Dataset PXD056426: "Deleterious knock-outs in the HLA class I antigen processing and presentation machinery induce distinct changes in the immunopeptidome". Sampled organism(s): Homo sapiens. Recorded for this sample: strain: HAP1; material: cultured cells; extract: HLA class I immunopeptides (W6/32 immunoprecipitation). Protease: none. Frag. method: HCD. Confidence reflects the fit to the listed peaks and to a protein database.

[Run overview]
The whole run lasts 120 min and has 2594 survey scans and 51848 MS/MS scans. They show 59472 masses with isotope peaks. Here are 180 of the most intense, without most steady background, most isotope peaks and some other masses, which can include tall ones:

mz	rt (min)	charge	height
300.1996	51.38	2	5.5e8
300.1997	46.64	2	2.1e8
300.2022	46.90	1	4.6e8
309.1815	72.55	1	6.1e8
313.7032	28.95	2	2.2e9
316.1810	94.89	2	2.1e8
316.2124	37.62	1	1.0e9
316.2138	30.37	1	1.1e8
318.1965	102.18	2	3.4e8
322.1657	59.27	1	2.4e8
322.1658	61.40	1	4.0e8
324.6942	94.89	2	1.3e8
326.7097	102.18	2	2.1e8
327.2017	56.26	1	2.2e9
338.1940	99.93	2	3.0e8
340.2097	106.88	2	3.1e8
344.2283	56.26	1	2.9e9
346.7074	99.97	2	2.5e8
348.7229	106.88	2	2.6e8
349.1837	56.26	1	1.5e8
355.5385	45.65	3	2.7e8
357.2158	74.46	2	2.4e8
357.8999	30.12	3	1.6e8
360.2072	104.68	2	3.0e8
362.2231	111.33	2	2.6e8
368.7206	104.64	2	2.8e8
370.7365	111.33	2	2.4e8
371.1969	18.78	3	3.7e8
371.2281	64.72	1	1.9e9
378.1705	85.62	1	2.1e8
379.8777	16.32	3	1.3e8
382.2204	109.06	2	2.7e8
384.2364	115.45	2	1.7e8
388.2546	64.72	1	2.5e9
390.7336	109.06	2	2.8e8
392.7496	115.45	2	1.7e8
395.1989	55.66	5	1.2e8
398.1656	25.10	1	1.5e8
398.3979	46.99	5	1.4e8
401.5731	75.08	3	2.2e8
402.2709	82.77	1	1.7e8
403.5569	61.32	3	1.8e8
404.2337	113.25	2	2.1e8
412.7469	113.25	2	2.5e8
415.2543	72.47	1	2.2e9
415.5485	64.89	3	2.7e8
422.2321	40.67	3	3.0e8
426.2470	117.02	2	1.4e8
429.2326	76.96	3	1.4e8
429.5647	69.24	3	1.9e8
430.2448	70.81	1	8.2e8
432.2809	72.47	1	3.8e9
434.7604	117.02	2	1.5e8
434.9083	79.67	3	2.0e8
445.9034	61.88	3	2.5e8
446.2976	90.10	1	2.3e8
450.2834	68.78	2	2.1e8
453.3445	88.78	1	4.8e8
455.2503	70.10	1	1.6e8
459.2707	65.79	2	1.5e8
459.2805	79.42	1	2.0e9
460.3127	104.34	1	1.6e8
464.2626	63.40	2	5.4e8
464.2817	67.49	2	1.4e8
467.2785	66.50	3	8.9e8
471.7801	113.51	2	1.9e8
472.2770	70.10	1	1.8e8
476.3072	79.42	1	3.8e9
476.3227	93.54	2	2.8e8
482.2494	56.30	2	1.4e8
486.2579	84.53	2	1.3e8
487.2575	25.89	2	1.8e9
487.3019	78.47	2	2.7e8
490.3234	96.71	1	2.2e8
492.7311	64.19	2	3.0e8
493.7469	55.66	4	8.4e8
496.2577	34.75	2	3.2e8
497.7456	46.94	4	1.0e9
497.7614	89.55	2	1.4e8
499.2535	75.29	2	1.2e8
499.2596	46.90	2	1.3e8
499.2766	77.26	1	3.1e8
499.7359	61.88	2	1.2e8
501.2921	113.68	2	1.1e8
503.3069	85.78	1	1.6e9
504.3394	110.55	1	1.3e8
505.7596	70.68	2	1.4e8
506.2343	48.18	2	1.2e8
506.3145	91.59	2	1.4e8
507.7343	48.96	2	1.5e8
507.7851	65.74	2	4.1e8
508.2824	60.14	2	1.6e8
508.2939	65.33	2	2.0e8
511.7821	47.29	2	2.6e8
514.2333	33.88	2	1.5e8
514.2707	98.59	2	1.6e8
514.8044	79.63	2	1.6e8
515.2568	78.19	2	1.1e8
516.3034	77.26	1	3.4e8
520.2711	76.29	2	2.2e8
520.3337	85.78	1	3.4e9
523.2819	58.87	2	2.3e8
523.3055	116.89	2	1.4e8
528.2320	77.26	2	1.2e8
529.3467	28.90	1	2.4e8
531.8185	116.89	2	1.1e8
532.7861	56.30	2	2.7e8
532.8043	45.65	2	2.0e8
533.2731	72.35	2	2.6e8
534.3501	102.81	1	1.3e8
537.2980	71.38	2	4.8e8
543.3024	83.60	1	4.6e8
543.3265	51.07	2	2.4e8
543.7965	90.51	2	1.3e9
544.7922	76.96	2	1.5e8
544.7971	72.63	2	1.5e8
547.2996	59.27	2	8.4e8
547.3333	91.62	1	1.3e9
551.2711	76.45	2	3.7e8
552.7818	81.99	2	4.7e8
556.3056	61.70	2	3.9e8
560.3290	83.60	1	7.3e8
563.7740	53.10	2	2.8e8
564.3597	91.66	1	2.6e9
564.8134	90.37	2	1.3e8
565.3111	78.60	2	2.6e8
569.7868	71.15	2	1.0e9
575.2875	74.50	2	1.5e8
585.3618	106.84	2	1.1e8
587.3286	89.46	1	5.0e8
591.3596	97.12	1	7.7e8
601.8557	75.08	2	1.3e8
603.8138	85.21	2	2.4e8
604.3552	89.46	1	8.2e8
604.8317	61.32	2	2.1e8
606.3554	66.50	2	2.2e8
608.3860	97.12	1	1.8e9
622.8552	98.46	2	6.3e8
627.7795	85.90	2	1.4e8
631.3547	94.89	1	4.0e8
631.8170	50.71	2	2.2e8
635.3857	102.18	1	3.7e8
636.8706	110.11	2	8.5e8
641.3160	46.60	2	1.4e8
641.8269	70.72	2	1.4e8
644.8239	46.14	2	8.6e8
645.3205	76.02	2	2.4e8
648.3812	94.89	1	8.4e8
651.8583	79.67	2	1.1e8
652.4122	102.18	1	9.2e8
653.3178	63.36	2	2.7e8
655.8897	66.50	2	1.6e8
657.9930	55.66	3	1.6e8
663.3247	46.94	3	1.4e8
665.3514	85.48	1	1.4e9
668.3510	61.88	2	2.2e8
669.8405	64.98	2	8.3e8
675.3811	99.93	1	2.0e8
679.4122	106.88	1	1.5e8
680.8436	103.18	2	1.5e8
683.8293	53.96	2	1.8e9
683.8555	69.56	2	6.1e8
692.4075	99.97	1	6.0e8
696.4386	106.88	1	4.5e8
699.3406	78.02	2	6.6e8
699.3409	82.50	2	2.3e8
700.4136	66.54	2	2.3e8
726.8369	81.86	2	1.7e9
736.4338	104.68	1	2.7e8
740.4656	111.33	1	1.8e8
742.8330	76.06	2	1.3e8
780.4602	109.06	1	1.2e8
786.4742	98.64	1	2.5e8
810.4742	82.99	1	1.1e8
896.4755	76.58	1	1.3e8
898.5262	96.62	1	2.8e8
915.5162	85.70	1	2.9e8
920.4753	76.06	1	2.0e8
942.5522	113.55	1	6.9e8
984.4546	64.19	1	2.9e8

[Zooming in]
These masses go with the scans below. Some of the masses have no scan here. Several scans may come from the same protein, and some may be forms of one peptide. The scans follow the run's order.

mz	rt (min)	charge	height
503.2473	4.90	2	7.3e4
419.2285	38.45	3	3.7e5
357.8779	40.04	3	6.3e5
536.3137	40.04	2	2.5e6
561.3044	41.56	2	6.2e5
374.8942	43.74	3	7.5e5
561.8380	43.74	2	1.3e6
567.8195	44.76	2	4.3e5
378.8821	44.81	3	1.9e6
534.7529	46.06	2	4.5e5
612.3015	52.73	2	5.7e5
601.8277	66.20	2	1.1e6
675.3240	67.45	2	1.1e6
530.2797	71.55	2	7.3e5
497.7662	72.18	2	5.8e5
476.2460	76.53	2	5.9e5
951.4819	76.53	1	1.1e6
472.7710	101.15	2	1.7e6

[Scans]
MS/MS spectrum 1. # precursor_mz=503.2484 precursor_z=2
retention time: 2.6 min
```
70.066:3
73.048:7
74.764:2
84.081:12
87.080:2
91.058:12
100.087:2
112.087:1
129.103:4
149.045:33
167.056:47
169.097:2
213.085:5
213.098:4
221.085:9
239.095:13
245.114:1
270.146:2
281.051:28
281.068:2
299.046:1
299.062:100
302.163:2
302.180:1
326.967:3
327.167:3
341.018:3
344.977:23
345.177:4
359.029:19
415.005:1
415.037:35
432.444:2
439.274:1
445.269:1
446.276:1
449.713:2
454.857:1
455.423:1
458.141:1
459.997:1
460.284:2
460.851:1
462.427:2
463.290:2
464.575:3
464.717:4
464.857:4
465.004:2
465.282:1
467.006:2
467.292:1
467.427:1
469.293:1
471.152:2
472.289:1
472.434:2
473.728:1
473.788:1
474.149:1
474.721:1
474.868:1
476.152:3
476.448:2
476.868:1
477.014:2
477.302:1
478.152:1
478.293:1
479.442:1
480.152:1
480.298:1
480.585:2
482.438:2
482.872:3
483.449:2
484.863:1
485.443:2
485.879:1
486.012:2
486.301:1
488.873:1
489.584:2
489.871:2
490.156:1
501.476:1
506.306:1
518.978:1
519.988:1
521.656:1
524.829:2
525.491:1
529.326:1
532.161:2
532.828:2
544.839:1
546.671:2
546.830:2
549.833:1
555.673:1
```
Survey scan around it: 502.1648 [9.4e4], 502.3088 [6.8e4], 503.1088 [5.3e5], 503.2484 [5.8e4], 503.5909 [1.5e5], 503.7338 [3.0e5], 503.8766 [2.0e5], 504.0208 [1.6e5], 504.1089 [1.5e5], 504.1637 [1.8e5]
Best match: none found

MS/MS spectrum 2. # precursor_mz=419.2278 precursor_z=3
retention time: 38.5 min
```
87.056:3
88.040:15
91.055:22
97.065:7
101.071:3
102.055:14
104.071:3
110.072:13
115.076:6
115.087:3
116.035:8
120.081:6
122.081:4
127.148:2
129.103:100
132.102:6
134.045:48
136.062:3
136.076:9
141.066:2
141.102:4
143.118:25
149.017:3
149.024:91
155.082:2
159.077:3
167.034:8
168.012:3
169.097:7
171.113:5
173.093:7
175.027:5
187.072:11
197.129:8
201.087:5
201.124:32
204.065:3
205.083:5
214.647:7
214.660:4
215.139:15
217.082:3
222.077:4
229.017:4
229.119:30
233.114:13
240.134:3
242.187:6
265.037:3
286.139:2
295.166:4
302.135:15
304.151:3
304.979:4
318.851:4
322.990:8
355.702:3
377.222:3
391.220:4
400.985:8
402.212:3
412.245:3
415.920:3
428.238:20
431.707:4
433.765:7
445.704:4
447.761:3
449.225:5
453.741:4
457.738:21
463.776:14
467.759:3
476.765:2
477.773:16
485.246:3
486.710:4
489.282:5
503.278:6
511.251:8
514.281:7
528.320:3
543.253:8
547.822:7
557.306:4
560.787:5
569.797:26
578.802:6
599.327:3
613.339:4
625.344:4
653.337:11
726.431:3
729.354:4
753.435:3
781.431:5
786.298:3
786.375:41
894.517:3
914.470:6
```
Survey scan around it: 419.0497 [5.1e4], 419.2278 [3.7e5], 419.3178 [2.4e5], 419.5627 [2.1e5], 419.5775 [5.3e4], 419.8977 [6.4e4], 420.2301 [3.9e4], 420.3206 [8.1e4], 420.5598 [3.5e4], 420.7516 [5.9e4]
Best match: VEIKGGDRVPAD (99%)
Protein: Sodium/potassium-transporting ATPase subunit alpha-3 (ATP1A3, P13637) (or a close relative)
Labelled peaks:
88.04 immonium D
102.06 immonium E
116.04 y1-H2O
134.05 y1
187.07 y2-H2O
201.12 a2
205.08 y2
229.12 b2
302.14 y3
428.24 b8 2+
449.23 y9-NH3 2+
457.74 y9 2+
477.77 b9 2+
514.28 y10 2+
557.31 y5
569.80 y11-H2O 2+
578.80 y11 2+
729.35 y7
786.38 y8
914.47 y9

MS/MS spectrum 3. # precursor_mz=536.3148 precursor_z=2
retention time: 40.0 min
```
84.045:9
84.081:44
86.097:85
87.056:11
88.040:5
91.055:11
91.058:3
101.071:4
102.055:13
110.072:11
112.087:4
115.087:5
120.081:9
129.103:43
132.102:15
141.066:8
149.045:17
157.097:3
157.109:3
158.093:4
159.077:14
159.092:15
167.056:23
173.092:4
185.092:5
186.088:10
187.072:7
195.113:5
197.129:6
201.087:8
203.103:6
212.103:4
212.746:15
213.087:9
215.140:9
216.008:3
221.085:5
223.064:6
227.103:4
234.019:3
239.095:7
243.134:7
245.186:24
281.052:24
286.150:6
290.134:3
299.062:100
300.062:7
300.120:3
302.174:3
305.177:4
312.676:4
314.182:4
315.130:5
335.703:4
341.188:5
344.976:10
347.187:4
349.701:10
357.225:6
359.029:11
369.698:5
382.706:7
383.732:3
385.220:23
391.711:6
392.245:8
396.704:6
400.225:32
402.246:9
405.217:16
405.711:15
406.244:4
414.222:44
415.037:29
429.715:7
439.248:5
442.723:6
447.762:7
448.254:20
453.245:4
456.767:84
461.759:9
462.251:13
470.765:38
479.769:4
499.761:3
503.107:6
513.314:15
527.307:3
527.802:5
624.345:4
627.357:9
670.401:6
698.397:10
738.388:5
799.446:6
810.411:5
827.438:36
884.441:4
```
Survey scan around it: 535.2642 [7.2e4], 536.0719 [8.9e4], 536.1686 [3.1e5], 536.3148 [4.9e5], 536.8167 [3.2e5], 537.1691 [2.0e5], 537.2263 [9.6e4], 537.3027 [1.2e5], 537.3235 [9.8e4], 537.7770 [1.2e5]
Best match: REVKNAEIL (99%)
Protein: Kinesin-like protein KIF15 (KIF15, Q9NS87)
Labelled peaks:
84.05 immonium E-H2O
84.08 immonium K-NH3
86.10 immonium L/I
87.06 immonium N
102.06 immonium E
112.09 immonium R-NH3
132.10 y1
245.19 y2
286.15 b2
305.18 b5-H2O 2+
314.18 b5 2+
315.13 int NAE
341.19 b6-NH3 2+
349.70 b6 2+
357.23 a3
385.22 b3
405.22 b7-H2O 2+
405.71 b7-NH3 2+
414.22 b7 2+
461.76 b8-H2O 2+
462.25 b8-NH3 2+
470.77 b8 2+
513.31 b4
527.31 precursor-H2O 2+
527.80 precursor-NH3 2+
627.36 b5
670.40 a6
698.40 b6
799.45 a7
810.41 b7-NH3
827.44 b7

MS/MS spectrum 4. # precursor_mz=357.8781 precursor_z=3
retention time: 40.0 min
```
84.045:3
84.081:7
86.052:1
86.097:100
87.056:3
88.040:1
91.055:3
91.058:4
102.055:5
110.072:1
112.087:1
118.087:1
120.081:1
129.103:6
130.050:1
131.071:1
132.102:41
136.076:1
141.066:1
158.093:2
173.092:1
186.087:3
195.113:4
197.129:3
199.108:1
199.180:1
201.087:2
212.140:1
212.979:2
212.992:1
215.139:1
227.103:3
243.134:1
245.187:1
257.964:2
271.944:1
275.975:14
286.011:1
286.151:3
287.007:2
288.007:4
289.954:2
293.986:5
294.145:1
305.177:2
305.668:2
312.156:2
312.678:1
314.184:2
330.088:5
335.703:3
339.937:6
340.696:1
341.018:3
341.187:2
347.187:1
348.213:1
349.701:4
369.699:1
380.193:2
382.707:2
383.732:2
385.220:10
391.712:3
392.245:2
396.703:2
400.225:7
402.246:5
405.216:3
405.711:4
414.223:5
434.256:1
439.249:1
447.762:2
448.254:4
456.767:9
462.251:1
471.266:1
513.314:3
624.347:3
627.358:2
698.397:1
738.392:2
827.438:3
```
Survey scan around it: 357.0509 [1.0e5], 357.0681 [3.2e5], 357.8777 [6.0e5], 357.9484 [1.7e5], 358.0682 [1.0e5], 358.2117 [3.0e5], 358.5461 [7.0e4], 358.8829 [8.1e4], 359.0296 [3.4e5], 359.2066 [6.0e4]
The same neutral mass as scan 3, at another charge and at about the same time. Recurring here: that scan's b5, b5 2+, b6, b6 2+, b7, b7 2+, y1 and y2.
Best match: REVKNAEIL (99%)
Protein: Kinesin-like protein KIF15 (KIF15, Q9NS87)
Labelled peaks:
84.05 immonium E-H2O
84.08 immonium K-NH3
86.10 immonium L/I
87.06 immonium N
102.06 immonium E
112.09 immonium R-NH3
132.10 y1
158.09 int NA-CO
173.09 int AE-CO
186.09 int NA
201.09 int AE
215.14 int EI-CO
243.13 int EI
245.19 y2
286.15 b2
305.18 b5-H2O 2+
305.67 b5-NH3 2+
314.18 b5 2+
340.70 b6-H2O 2+
341.19 b6-NH3 2+
349.70 b6 2+
385.22 b3
405.22 b7-H2O 2+
405.71 b7-NH3 2+
414.22 b7 2+
462.25 b8-NH3 2+
513.31 b4
627.36 b5
698.40 b6
827.44 b7

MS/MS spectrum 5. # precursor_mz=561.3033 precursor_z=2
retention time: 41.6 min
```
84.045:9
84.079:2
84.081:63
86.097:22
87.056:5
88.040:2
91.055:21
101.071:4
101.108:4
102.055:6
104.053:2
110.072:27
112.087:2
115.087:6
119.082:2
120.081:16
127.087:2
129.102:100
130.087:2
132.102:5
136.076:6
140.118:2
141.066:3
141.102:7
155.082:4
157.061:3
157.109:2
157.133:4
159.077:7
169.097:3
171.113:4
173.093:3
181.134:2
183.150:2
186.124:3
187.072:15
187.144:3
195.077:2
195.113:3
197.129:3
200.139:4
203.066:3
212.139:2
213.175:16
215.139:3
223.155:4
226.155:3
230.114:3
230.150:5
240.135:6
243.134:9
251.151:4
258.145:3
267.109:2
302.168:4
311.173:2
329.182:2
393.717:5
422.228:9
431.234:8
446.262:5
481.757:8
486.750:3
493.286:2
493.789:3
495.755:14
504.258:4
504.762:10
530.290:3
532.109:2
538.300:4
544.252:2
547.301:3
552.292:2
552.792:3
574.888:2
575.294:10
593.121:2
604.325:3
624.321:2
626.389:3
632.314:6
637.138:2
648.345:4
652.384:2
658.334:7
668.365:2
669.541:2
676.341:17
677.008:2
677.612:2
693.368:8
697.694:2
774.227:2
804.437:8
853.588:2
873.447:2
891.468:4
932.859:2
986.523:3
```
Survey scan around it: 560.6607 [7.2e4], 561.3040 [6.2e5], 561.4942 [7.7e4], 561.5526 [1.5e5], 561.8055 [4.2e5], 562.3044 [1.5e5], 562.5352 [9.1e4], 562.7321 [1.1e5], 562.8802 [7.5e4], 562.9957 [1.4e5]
Best match: REAFATKGEL (99%)
Protein: Zinc finger protein 579 (ZNF579, Q8NAF0)
Labelled peaks:
84.05 immonium E-H2O
84.08 immonium K-NH3
86.10 immonium L/I
101.11 immonium K
102.06 immonium E
112.09 immonium R-NH3
120.08 immonium F
132.10 y1
243.13 y2-H2O
393.72 b7-H2O 2+
422.23 b8-H2O 2+
431.23 b8 2+
446.26 y4
486.75 b9-H2O 2+
495.76 b9 2+
504.26 b4
547.30 a5
552.29 precursor-H2O 2+
552.79 precursor-NH3 2+
575.29 b5
648.35 a6
658.33 b6-H2O
676.34 b6
804.44 b7

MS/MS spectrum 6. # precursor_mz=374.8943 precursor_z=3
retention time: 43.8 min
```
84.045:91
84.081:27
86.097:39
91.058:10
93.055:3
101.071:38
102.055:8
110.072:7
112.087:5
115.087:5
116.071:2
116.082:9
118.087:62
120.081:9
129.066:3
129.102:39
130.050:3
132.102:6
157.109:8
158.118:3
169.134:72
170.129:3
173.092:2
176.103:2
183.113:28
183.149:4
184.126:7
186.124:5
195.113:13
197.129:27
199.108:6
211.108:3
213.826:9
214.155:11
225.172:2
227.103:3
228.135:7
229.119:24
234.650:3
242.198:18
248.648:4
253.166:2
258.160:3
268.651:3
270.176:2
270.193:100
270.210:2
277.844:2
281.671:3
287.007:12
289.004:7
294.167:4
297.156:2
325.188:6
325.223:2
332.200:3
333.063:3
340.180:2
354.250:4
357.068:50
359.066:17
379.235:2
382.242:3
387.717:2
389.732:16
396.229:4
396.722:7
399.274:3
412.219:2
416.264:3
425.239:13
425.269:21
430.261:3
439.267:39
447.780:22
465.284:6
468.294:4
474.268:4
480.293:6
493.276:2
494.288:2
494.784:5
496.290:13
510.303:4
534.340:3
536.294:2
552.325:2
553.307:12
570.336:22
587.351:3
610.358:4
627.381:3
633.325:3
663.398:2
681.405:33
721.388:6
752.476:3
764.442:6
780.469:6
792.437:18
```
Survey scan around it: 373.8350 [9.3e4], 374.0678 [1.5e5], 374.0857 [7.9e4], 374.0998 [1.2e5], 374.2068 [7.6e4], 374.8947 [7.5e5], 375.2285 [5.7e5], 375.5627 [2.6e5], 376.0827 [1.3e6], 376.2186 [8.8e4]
Best match: RLPEGKPVQV (99%)
Protein: Rab11 family-interacting protein 5 (RAB11FIP5, Q9BXF6)
Labelled peaks:
84.05 immonium E-H2O
84.08 immonium K-NH3
86.10 immonium L/I
101.07 immonium Q
102.06 immonium E
112.09 immonium R-NH3
118.09 y1
184.13 b3 2+
228.14 y2-H2O
229.12 y2-NH3
242.20 a2
248.65 b4 2+
253.17 b2-NH3
270.19 b2
325.19 int PVQ
325.22 int KPV
332.20 b6-H2O 2+
382.24 int GKPV
389.73 b7 2+
412.22 int PEGK
425.24 y4-NH3
430.26 b8-H2O 2+
439.27 b8 2+
468.29 a4
494.29 b9-H2O 2+
494.78 b9-NH3 2+
496.29 b4
553.31 b5
610.36 y6-NH3
627.38 y6
663.40 b6-H2O
681.41 b6

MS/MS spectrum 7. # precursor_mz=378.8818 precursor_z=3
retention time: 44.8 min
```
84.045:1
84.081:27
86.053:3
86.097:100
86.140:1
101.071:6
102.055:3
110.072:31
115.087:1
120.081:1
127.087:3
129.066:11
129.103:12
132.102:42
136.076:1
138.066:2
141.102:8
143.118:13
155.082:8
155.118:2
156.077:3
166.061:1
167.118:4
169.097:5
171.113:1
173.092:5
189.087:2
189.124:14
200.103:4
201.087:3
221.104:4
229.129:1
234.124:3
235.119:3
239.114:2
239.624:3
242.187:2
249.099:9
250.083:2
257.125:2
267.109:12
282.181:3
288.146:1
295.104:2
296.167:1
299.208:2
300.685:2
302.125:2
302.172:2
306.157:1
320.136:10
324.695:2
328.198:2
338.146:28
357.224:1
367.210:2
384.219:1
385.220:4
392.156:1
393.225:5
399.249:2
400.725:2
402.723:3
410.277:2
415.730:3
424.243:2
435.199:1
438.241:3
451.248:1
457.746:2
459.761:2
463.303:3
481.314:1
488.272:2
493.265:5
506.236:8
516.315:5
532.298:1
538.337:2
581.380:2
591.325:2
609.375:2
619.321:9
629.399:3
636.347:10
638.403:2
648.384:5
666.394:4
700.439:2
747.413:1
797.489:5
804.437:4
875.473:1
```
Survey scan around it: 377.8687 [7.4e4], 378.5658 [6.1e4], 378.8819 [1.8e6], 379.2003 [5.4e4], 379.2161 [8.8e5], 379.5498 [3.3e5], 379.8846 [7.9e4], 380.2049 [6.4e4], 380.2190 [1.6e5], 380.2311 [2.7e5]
Best match: AEHPALKAGAGL (98%)
Protein: Transcription factor SOX-21 (SOX21, Q9Y651)
Labelled peaks:
84.05 immonium E-H2O
84.08 immonium K-NH3
86.10 immonium L/I
101.07 int AG-CO
102.06 immonium E
110.07 immonium H
129.07 int AG
132.10 y1
141.10 int PA-CO
169.10 int PA
171.11 y2-H2O
173.09 a2
189.12 y2
200.10 int AGA
201.09 b2
235.12 int HP
239.11 int EH-CO
242.19 int LK
249.10 int EH-H2O
257.13 int AGAG
267.11 int EH
282.18 int PAL
306.16 int HPA
320.14 b3-H2O
328.20 int KAGA
338.15 b3
399.25 y9 2+
400.73 b8-H2O 2+
410.28 int PALK
435.20 b4
438.24 b9 2+
481.31 int PALKA
493.27 b11-H2O 2+
506.24 b5
516.32 y6
532.30 y11 2+
538.34 int PALKAG
591.33 a6
619.32 b6
629.40 y7
700.44 y8
747.41 b7
797.49 y9
875.47 b9

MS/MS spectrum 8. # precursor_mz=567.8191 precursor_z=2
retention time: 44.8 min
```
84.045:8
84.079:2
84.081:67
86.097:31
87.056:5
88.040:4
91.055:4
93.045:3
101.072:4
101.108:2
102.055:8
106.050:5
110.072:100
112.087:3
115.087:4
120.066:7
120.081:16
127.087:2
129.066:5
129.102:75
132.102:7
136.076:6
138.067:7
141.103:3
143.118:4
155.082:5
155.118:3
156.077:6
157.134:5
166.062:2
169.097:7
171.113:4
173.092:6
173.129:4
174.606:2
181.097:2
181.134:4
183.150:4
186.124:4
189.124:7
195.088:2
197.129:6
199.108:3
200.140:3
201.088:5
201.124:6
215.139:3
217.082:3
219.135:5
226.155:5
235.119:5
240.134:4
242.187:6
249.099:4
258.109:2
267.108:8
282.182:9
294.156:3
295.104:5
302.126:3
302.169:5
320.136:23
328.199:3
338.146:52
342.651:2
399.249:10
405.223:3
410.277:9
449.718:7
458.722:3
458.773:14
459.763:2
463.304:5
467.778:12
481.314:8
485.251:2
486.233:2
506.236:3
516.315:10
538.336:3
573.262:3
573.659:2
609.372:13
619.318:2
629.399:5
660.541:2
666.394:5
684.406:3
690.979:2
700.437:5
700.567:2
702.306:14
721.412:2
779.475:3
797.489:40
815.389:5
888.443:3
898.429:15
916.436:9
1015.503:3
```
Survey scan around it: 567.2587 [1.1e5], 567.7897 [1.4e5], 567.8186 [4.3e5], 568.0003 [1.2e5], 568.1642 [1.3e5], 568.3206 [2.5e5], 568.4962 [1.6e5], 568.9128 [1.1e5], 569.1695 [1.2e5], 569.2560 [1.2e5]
Same neutral mass as scan 7, in a different charge state and at about the same time. Shared peaks include that scan's b6, y1, y2, y6, y7, y8, y9 and y9 2+.
Best match: AEHPALKAGAGL (99%)
Protein: Transcription factor SOX-21 (SOX21, Q9Y651)
Labelled peaks:
84.05 immonium E-H2O
84.08 immonium K-NH3
86.10 immonium L/I
101.11 immonium K
102.06 immonium E
110.07 immonium H
132.10 y1
171.11 y2-H2O
173.09 a2
189.12 y2
201.09 b2
282.18 int PAL
320.14 b3-H2O
328.20 int KAGA
338.15 b3
399.25 y9 2+
410.28 int PALK
467.78 y10 2+
481.31 int PALKA
506.24 b5
516.32 y6
538.34 int PALKAG
619.32 b6
629.40 y7
700.44 y8
797.49 y9

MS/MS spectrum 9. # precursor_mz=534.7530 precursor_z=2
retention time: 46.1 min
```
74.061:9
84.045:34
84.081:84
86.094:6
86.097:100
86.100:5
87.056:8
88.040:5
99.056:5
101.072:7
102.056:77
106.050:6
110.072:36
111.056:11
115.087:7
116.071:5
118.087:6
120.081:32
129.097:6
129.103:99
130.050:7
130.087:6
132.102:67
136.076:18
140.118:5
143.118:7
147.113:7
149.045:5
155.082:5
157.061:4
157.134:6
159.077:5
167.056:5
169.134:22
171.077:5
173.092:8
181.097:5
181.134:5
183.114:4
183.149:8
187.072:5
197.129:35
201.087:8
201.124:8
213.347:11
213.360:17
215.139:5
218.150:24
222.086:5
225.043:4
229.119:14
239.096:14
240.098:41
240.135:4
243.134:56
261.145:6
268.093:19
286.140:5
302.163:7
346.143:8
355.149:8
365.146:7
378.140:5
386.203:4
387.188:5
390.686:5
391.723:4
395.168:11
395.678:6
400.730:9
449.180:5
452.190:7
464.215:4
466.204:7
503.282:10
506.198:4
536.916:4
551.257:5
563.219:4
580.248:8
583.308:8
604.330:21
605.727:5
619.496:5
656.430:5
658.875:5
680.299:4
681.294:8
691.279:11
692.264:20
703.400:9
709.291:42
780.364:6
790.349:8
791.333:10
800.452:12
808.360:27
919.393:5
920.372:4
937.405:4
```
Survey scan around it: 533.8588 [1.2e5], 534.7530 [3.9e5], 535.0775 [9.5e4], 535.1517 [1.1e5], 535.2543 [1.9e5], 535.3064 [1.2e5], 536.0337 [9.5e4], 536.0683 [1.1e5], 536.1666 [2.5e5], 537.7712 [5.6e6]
Best match: QEHAGGEVEL (99%)
Protein: Zinc finger protein 579 (ZNF579, Q8NAF0)
Labelled peaks:
84.05 immonium E-H2O
86.10 immonium L/I
101.07 a1
102.06 immonium E
110.07 immonium H
132.10 y1
240.10 b2-H2O
243.13 y2-H2O
261.15 y2
286.14 int GEV
346.14 b7-H2O 2+
355.15 b7 2+
378.14 b3-NH3
395.17 b3
395.68 b8-H2O 2+
449.18 b4-NH3
466.20 b4
506.20 b5-NH3
563.22 b6-NH3
580.25 b6
681.29 a7
691.28 b7-H2O
692.26 b7-NH3
709.29 b7
780.36 a8
790.35 b8-H2O
791.33 b8-NH3
808.36 b8
919.39 b9-H2O
920.37 b9-NH3
937.41 b9

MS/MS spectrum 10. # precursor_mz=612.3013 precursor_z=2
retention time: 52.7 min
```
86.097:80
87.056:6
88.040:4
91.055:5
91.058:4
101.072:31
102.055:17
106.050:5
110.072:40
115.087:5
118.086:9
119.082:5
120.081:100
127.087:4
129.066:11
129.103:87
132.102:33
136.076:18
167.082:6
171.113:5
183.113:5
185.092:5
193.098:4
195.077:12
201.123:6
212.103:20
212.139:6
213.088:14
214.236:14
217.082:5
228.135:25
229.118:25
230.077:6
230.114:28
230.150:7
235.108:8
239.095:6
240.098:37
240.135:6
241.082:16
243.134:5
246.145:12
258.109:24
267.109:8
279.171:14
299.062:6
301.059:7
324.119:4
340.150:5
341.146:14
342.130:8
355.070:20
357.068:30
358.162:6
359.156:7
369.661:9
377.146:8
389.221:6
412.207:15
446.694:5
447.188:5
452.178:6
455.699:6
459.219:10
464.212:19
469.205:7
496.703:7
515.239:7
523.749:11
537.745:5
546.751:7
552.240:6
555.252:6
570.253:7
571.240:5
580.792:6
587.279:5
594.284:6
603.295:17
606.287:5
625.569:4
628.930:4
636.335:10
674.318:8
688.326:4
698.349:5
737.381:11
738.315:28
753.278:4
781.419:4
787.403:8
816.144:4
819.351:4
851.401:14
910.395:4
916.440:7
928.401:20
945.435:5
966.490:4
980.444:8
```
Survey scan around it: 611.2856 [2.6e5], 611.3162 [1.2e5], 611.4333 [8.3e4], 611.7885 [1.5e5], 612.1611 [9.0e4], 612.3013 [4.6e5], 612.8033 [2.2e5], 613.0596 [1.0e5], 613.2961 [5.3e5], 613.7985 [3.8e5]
Best match: QETQTKNDFL (99%)
Protein: Kinesin-like protein KIF15 (KIF15, Q9NS87)
Labelled peaks:
86.10 immonium L/I
87.06 immonium N
88.04 immonium D
101.07 a1
102.06 immonium E
120.08 immonium F
132.10 y1
212.14 int TK-H2O
230.08 int ND
230.11 a2
230.15 int TK
240.10 b2-H2O
241.08 b2-NH3
258.11 b2
279.17 y2
341.15 b3-H2O
342.13 b3-NH3
359.16 b3
377.15 int NDF
459.22 int TKND
464.21 b8-H2O 2+
469.21 b4-H2O
537.75 b9-H2O 2+
546.75 b9 2+
570.25 b5-H2O
571.24 b5-NH3
603.30 precursor-H2O 2+
636.34 y5
698.35 b6-H2O
737.38 y6
928.40 b8-NH3
945.44 b8
966.49 y8

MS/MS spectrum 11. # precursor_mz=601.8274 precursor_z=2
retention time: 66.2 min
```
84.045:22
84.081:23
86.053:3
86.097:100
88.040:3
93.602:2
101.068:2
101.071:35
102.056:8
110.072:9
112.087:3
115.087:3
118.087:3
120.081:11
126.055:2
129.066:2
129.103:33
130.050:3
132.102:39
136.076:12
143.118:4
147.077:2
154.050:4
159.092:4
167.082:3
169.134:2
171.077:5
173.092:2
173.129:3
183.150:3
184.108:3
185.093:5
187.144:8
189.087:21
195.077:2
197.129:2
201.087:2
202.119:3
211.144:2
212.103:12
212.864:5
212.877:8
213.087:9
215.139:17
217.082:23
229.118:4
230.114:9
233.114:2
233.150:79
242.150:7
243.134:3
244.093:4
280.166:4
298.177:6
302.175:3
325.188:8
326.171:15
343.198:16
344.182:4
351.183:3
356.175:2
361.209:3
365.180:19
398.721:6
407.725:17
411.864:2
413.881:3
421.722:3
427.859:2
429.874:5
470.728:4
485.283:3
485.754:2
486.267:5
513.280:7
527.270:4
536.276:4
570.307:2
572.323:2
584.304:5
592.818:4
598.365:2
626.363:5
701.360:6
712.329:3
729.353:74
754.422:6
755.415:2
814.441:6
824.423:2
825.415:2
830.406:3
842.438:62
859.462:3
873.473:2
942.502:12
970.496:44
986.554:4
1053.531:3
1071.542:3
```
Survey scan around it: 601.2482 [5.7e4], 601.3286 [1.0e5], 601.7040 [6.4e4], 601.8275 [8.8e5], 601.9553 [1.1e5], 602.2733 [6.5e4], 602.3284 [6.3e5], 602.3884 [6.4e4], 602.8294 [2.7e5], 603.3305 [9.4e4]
Best match: SELRNEIQTL (99%)
Protein: Kinesin-like protein KIF15 (KIF15, Q9NS87)
Labelled peaks:
84.05 immonium E-H2O
86.10 immonium L/I
101.07 immonium Q
102.06 immonium E
112.09 immonium R-NH3
132.10 y1
189.09 a2
202.12 int QT-CO
212.10 int QT-H2O
215.14 y2-H2O
217.08 b2
230.11 int QT
233.15 y2
242.15 int IQ
243.13 int EL
244.09 int NE
302.18 a3
343.20 y3-H2O
344.18 y3-NH3
356.18 b6-H2O 2+
361.21 y3
365.18 b6 2+
421.72 b7 2+
485.75 b8 2+
486.27 b4
513.28 int ELRN
527.27 b9-H2O 2+
536.28 b9 2+
592.82 precursor-H2O 2+
701.36 a6
712.33 b6-NH3
729.35 b6
814.44 a7
824.42 b7-H2O
825.42 b7-NH3
842.44 b7
873.47 y7
942.50 a8
970.50 b8
1053.53 b9-H2O
1071.54 b9

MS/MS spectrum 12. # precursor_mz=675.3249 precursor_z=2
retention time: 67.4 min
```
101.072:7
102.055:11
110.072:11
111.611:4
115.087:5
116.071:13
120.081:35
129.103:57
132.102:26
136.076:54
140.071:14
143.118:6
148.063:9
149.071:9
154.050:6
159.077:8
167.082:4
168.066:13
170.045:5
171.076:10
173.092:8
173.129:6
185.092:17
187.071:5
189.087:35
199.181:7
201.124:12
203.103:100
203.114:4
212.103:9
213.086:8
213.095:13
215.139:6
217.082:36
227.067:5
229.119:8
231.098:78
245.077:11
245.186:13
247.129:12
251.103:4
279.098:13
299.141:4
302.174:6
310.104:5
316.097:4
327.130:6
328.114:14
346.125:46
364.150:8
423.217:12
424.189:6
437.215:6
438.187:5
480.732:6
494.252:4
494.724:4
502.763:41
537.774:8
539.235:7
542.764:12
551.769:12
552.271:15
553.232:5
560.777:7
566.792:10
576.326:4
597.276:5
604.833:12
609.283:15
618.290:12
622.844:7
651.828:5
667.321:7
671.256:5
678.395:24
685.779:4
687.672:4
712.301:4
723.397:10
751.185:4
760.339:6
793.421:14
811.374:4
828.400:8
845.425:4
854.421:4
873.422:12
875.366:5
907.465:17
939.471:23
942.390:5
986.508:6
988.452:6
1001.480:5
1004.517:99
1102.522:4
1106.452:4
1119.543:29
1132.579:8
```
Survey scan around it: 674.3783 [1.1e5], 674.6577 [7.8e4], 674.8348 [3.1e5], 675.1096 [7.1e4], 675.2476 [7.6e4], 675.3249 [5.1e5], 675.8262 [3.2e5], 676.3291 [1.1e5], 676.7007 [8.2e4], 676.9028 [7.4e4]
Best match: TEDPNDNRYLL (99%)
Protein: Sodium/potassium-transporting ATPase subunit alpha-3 (ATP1A3, P13637)
Labelled peaks:
102.06 immonium E
132.10 y1
136.08 immonium Y
203.10 a2
212.10 int PN
213.09 b2-H2O
217.08 int ED-CO
227.07 int ED-H2O
231.10 b2
245.08 int ED
245.19 y2
327.13 int DPN
328.11 b3-H2O
346.13 b3
494.25 y8-NH3 2+
502.76 y8 2+
553.23 b9 2+
597.28 int PNDNR
678.40 y5
760.34 int PNDNRY
793.42 y6
907.47 y7
942.39 b8
986.51 y8-H2O
1004.52 y8
1102.52 y9-NH3
1119.54 y9

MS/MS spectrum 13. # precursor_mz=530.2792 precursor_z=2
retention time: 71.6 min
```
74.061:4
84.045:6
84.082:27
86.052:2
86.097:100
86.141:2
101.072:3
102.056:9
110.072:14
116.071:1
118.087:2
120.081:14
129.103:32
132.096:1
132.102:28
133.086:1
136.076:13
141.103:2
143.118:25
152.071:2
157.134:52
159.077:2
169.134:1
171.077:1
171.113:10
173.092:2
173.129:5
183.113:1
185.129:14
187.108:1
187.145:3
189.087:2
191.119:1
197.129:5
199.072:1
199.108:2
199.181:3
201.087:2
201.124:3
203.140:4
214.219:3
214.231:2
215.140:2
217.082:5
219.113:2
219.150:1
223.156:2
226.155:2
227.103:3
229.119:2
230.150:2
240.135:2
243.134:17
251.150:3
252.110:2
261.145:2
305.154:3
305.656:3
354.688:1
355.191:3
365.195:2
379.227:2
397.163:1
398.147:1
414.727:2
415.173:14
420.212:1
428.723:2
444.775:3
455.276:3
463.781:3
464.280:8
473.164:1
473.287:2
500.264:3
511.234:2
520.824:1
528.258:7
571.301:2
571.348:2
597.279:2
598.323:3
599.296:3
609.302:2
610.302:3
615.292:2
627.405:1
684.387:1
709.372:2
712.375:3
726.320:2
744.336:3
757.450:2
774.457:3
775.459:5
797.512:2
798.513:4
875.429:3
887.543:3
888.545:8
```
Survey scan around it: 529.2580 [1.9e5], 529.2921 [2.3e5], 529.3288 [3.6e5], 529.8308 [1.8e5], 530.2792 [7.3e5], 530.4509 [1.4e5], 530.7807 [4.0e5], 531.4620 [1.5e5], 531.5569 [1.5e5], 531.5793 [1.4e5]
Best match: ALYNHISEL (98%)
Protein: RAS guanyl-releasing protein 1 (RASGRP1, O95267)
Labelled peaks:
84.05 immonium E-H2O
86.10 immonium L/I
102.06 immonium E
110.07 immonium H
132.10 y1
136.08 immonium Y
157.13 a2
173.13 int IS-CO
183.11 int IS-H2O
185.13 b2
189.09 int SE-CO
199.07 int SE-H2O
201.12 int IS
217.08 int SE
223.16 int HI-CO
243.13 y2-H2O
251.15 int HI
252.11 int NH
261.15 y2
365.20 int NHI
415.17 int YNH
528.26 int LYNH
571.30 a5
598.32 y5
599.30 b5
684.39 a6
712.38 b6
875.43 y7

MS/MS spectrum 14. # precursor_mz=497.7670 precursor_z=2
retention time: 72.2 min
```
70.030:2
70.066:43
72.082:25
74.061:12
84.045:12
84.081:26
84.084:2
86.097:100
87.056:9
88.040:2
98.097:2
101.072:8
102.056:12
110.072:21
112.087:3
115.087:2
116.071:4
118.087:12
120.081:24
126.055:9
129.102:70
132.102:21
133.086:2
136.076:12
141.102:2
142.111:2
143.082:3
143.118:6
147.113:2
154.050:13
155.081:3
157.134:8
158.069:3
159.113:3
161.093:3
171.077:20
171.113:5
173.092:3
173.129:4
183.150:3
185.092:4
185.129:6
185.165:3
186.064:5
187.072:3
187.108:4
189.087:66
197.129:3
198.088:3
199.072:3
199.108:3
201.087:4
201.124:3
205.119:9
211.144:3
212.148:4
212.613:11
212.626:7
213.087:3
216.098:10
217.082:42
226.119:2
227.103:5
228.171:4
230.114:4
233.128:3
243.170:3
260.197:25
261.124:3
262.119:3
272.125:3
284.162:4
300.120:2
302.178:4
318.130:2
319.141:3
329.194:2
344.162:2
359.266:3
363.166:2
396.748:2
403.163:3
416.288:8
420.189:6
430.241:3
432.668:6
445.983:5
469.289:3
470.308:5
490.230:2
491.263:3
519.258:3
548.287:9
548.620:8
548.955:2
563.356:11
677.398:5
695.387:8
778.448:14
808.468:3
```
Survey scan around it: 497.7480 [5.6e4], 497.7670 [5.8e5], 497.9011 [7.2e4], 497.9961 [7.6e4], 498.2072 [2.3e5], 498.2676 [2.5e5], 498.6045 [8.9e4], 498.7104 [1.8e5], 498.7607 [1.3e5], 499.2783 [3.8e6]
Best match: SETNFGVKL (99%)
Protein: NHS-like protein 2 (NHSL2, Q5HYW2)
Labelled peaks:
72.08 immonium V
74.06 immonium T
84.05 immonium E-H2O
84.08 immonium K-NH3
86.10 immonium L/I
87.06 immonium N
102.06 immonium E
120.08 immonium F
132.10 y1
189.09 a2
199.07 b2-H2O
217.08 b2
243.17 y2-NH3
260.20 y2
300.12 b3-H2O
318.13 b3
319.14 int NFG
359.27 y3
363.17 int TNF
416.29 y4
420.19 int TNFG
563.36 y5
677.40 y6
778.45 y7

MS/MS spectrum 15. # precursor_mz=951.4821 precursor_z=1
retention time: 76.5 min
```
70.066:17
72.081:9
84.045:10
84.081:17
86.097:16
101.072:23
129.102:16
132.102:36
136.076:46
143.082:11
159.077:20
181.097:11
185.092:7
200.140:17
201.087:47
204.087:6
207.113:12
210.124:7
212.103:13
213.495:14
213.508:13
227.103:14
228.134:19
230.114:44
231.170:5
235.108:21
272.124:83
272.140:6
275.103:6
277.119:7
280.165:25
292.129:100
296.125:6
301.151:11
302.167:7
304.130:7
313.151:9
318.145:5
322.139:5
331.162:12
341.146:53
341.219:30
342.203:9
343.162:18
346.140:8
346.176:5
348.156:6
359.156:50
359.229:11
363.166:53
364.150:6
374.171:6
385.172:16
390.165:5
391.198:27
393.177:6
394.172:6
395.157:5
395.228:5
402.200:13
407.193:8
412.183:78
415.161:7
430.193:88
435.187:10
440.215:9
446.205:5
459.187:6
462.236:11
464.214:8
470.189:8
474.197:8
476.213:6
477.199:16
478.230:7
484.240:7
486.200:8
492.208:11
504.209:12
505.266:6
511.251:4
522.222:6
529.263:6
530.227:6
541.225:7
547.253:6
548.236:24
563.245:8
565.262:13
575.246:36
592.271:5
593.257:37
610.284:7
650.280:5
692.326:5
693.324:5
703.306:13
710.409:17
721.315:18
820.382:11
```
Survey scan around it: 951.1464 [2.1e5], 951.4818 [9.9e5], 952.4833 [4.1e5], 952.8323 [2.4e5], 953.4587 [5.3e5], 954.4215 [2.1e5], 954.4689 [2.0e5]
Best match: SAAEAYQVL (99%)
Protein: Kinesin-like protein KIF15 (KIF15, Q9NS87)
Labelled peaks:
72.08 immonium V
84.05 immonium E-H2O
86.10 immonium L/I
101.07 immonium Q
132.10 y1
136.08 immonium Y
159.08 b2
230.11 b3
231.17 y2
272.12 int AAE
331.16 a4
341.15 b4-H2O
341.22 y3-H2O
343.16 int AAEA
346.14 int EAY-H2O
359.16 b4
359.23 y3
363.17 int AYQ
364.15 int EAY
391.20 int YQV
402.20 a5
412.18 b5-H2O
430.19 b5
435.19 int AEAY
462.24 int AYQV
492.21 int EAYQ
505.27 y4-NH3
565.26 a6
575.25 b6-H2O
593.26 b6
693.32 a7
703.31 b7-H2O
721.32 b7
820.38 b8

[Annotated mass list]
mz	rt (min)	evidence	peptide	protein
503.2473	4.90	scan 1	not assigned	-
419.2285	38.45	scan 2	VEIKGGDRVPAD	ATP1A3 (or a close relative)
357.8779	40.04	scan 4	REVKNAEIL	KIF15
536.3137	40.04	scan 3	REVKNAEIL	KIF15
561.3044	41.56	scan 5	REAFATKGEL	ZNF579
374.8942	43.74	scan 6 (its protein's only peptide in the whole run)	RLPEGKPVQV	RAB11FIP5 (rests on one peptide)
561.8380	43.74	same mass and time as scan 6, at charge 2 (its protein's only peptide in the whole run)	RLPEGKPVQV	RAB11FIP5 (rests on one peptide)
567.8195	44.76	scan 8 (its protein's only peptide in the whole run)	AEHPALKAGAGL	SOX21 (rests on one peptide)
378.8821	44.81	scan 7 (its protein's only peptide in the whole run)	AEHPALKAGAGL	SOX21 (rests on one peptide)
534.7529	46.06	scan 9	QEHAGGEVEL	ZNF579
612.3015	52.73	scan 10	QETQTKNDFL	KIF15
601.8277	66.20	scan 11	SELRNEIQTL	KIF15
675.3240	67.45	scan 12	TEDPNDNRYLL	ATP1A3
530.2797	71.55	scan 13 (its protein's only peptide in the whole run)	ALYNHISEL	RASGRP1 (rests on one peptide)
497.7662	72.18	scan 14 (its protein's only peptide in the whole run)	SETNFGVKL	NHSL2 (rests on one peptide)
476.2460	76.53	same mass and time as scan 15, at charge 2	SAAEAYQVL	KIF15
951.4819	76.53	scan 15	SAAEAYQVL	KIF15
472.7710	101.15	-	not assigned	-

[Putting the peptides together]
- Scans 2 and 12: 2 peptides of Sodium/potassium-transporting ATPase subunit alpha-3 (ATP1A3, P13637). These scans cover residues 181-192 and 485-495 of its 1013 residues. 1 of the peptides could also come from a close relative.
- Scans 3, 4, 10, 11 and 15: 4 peptides of Kinesin-like protein KIF15 (KIF15, Q9NS87). These scans cover residues 207-215, 491-500, 787-796 and 1184-1192 of its 1388 residues.
- Scans 5 and 9: 2 peptides of Zinc finger protein 579 (ZNF579, Q8NAF0). These scans cover residues 121-130 and 236-245 of its 562 residues.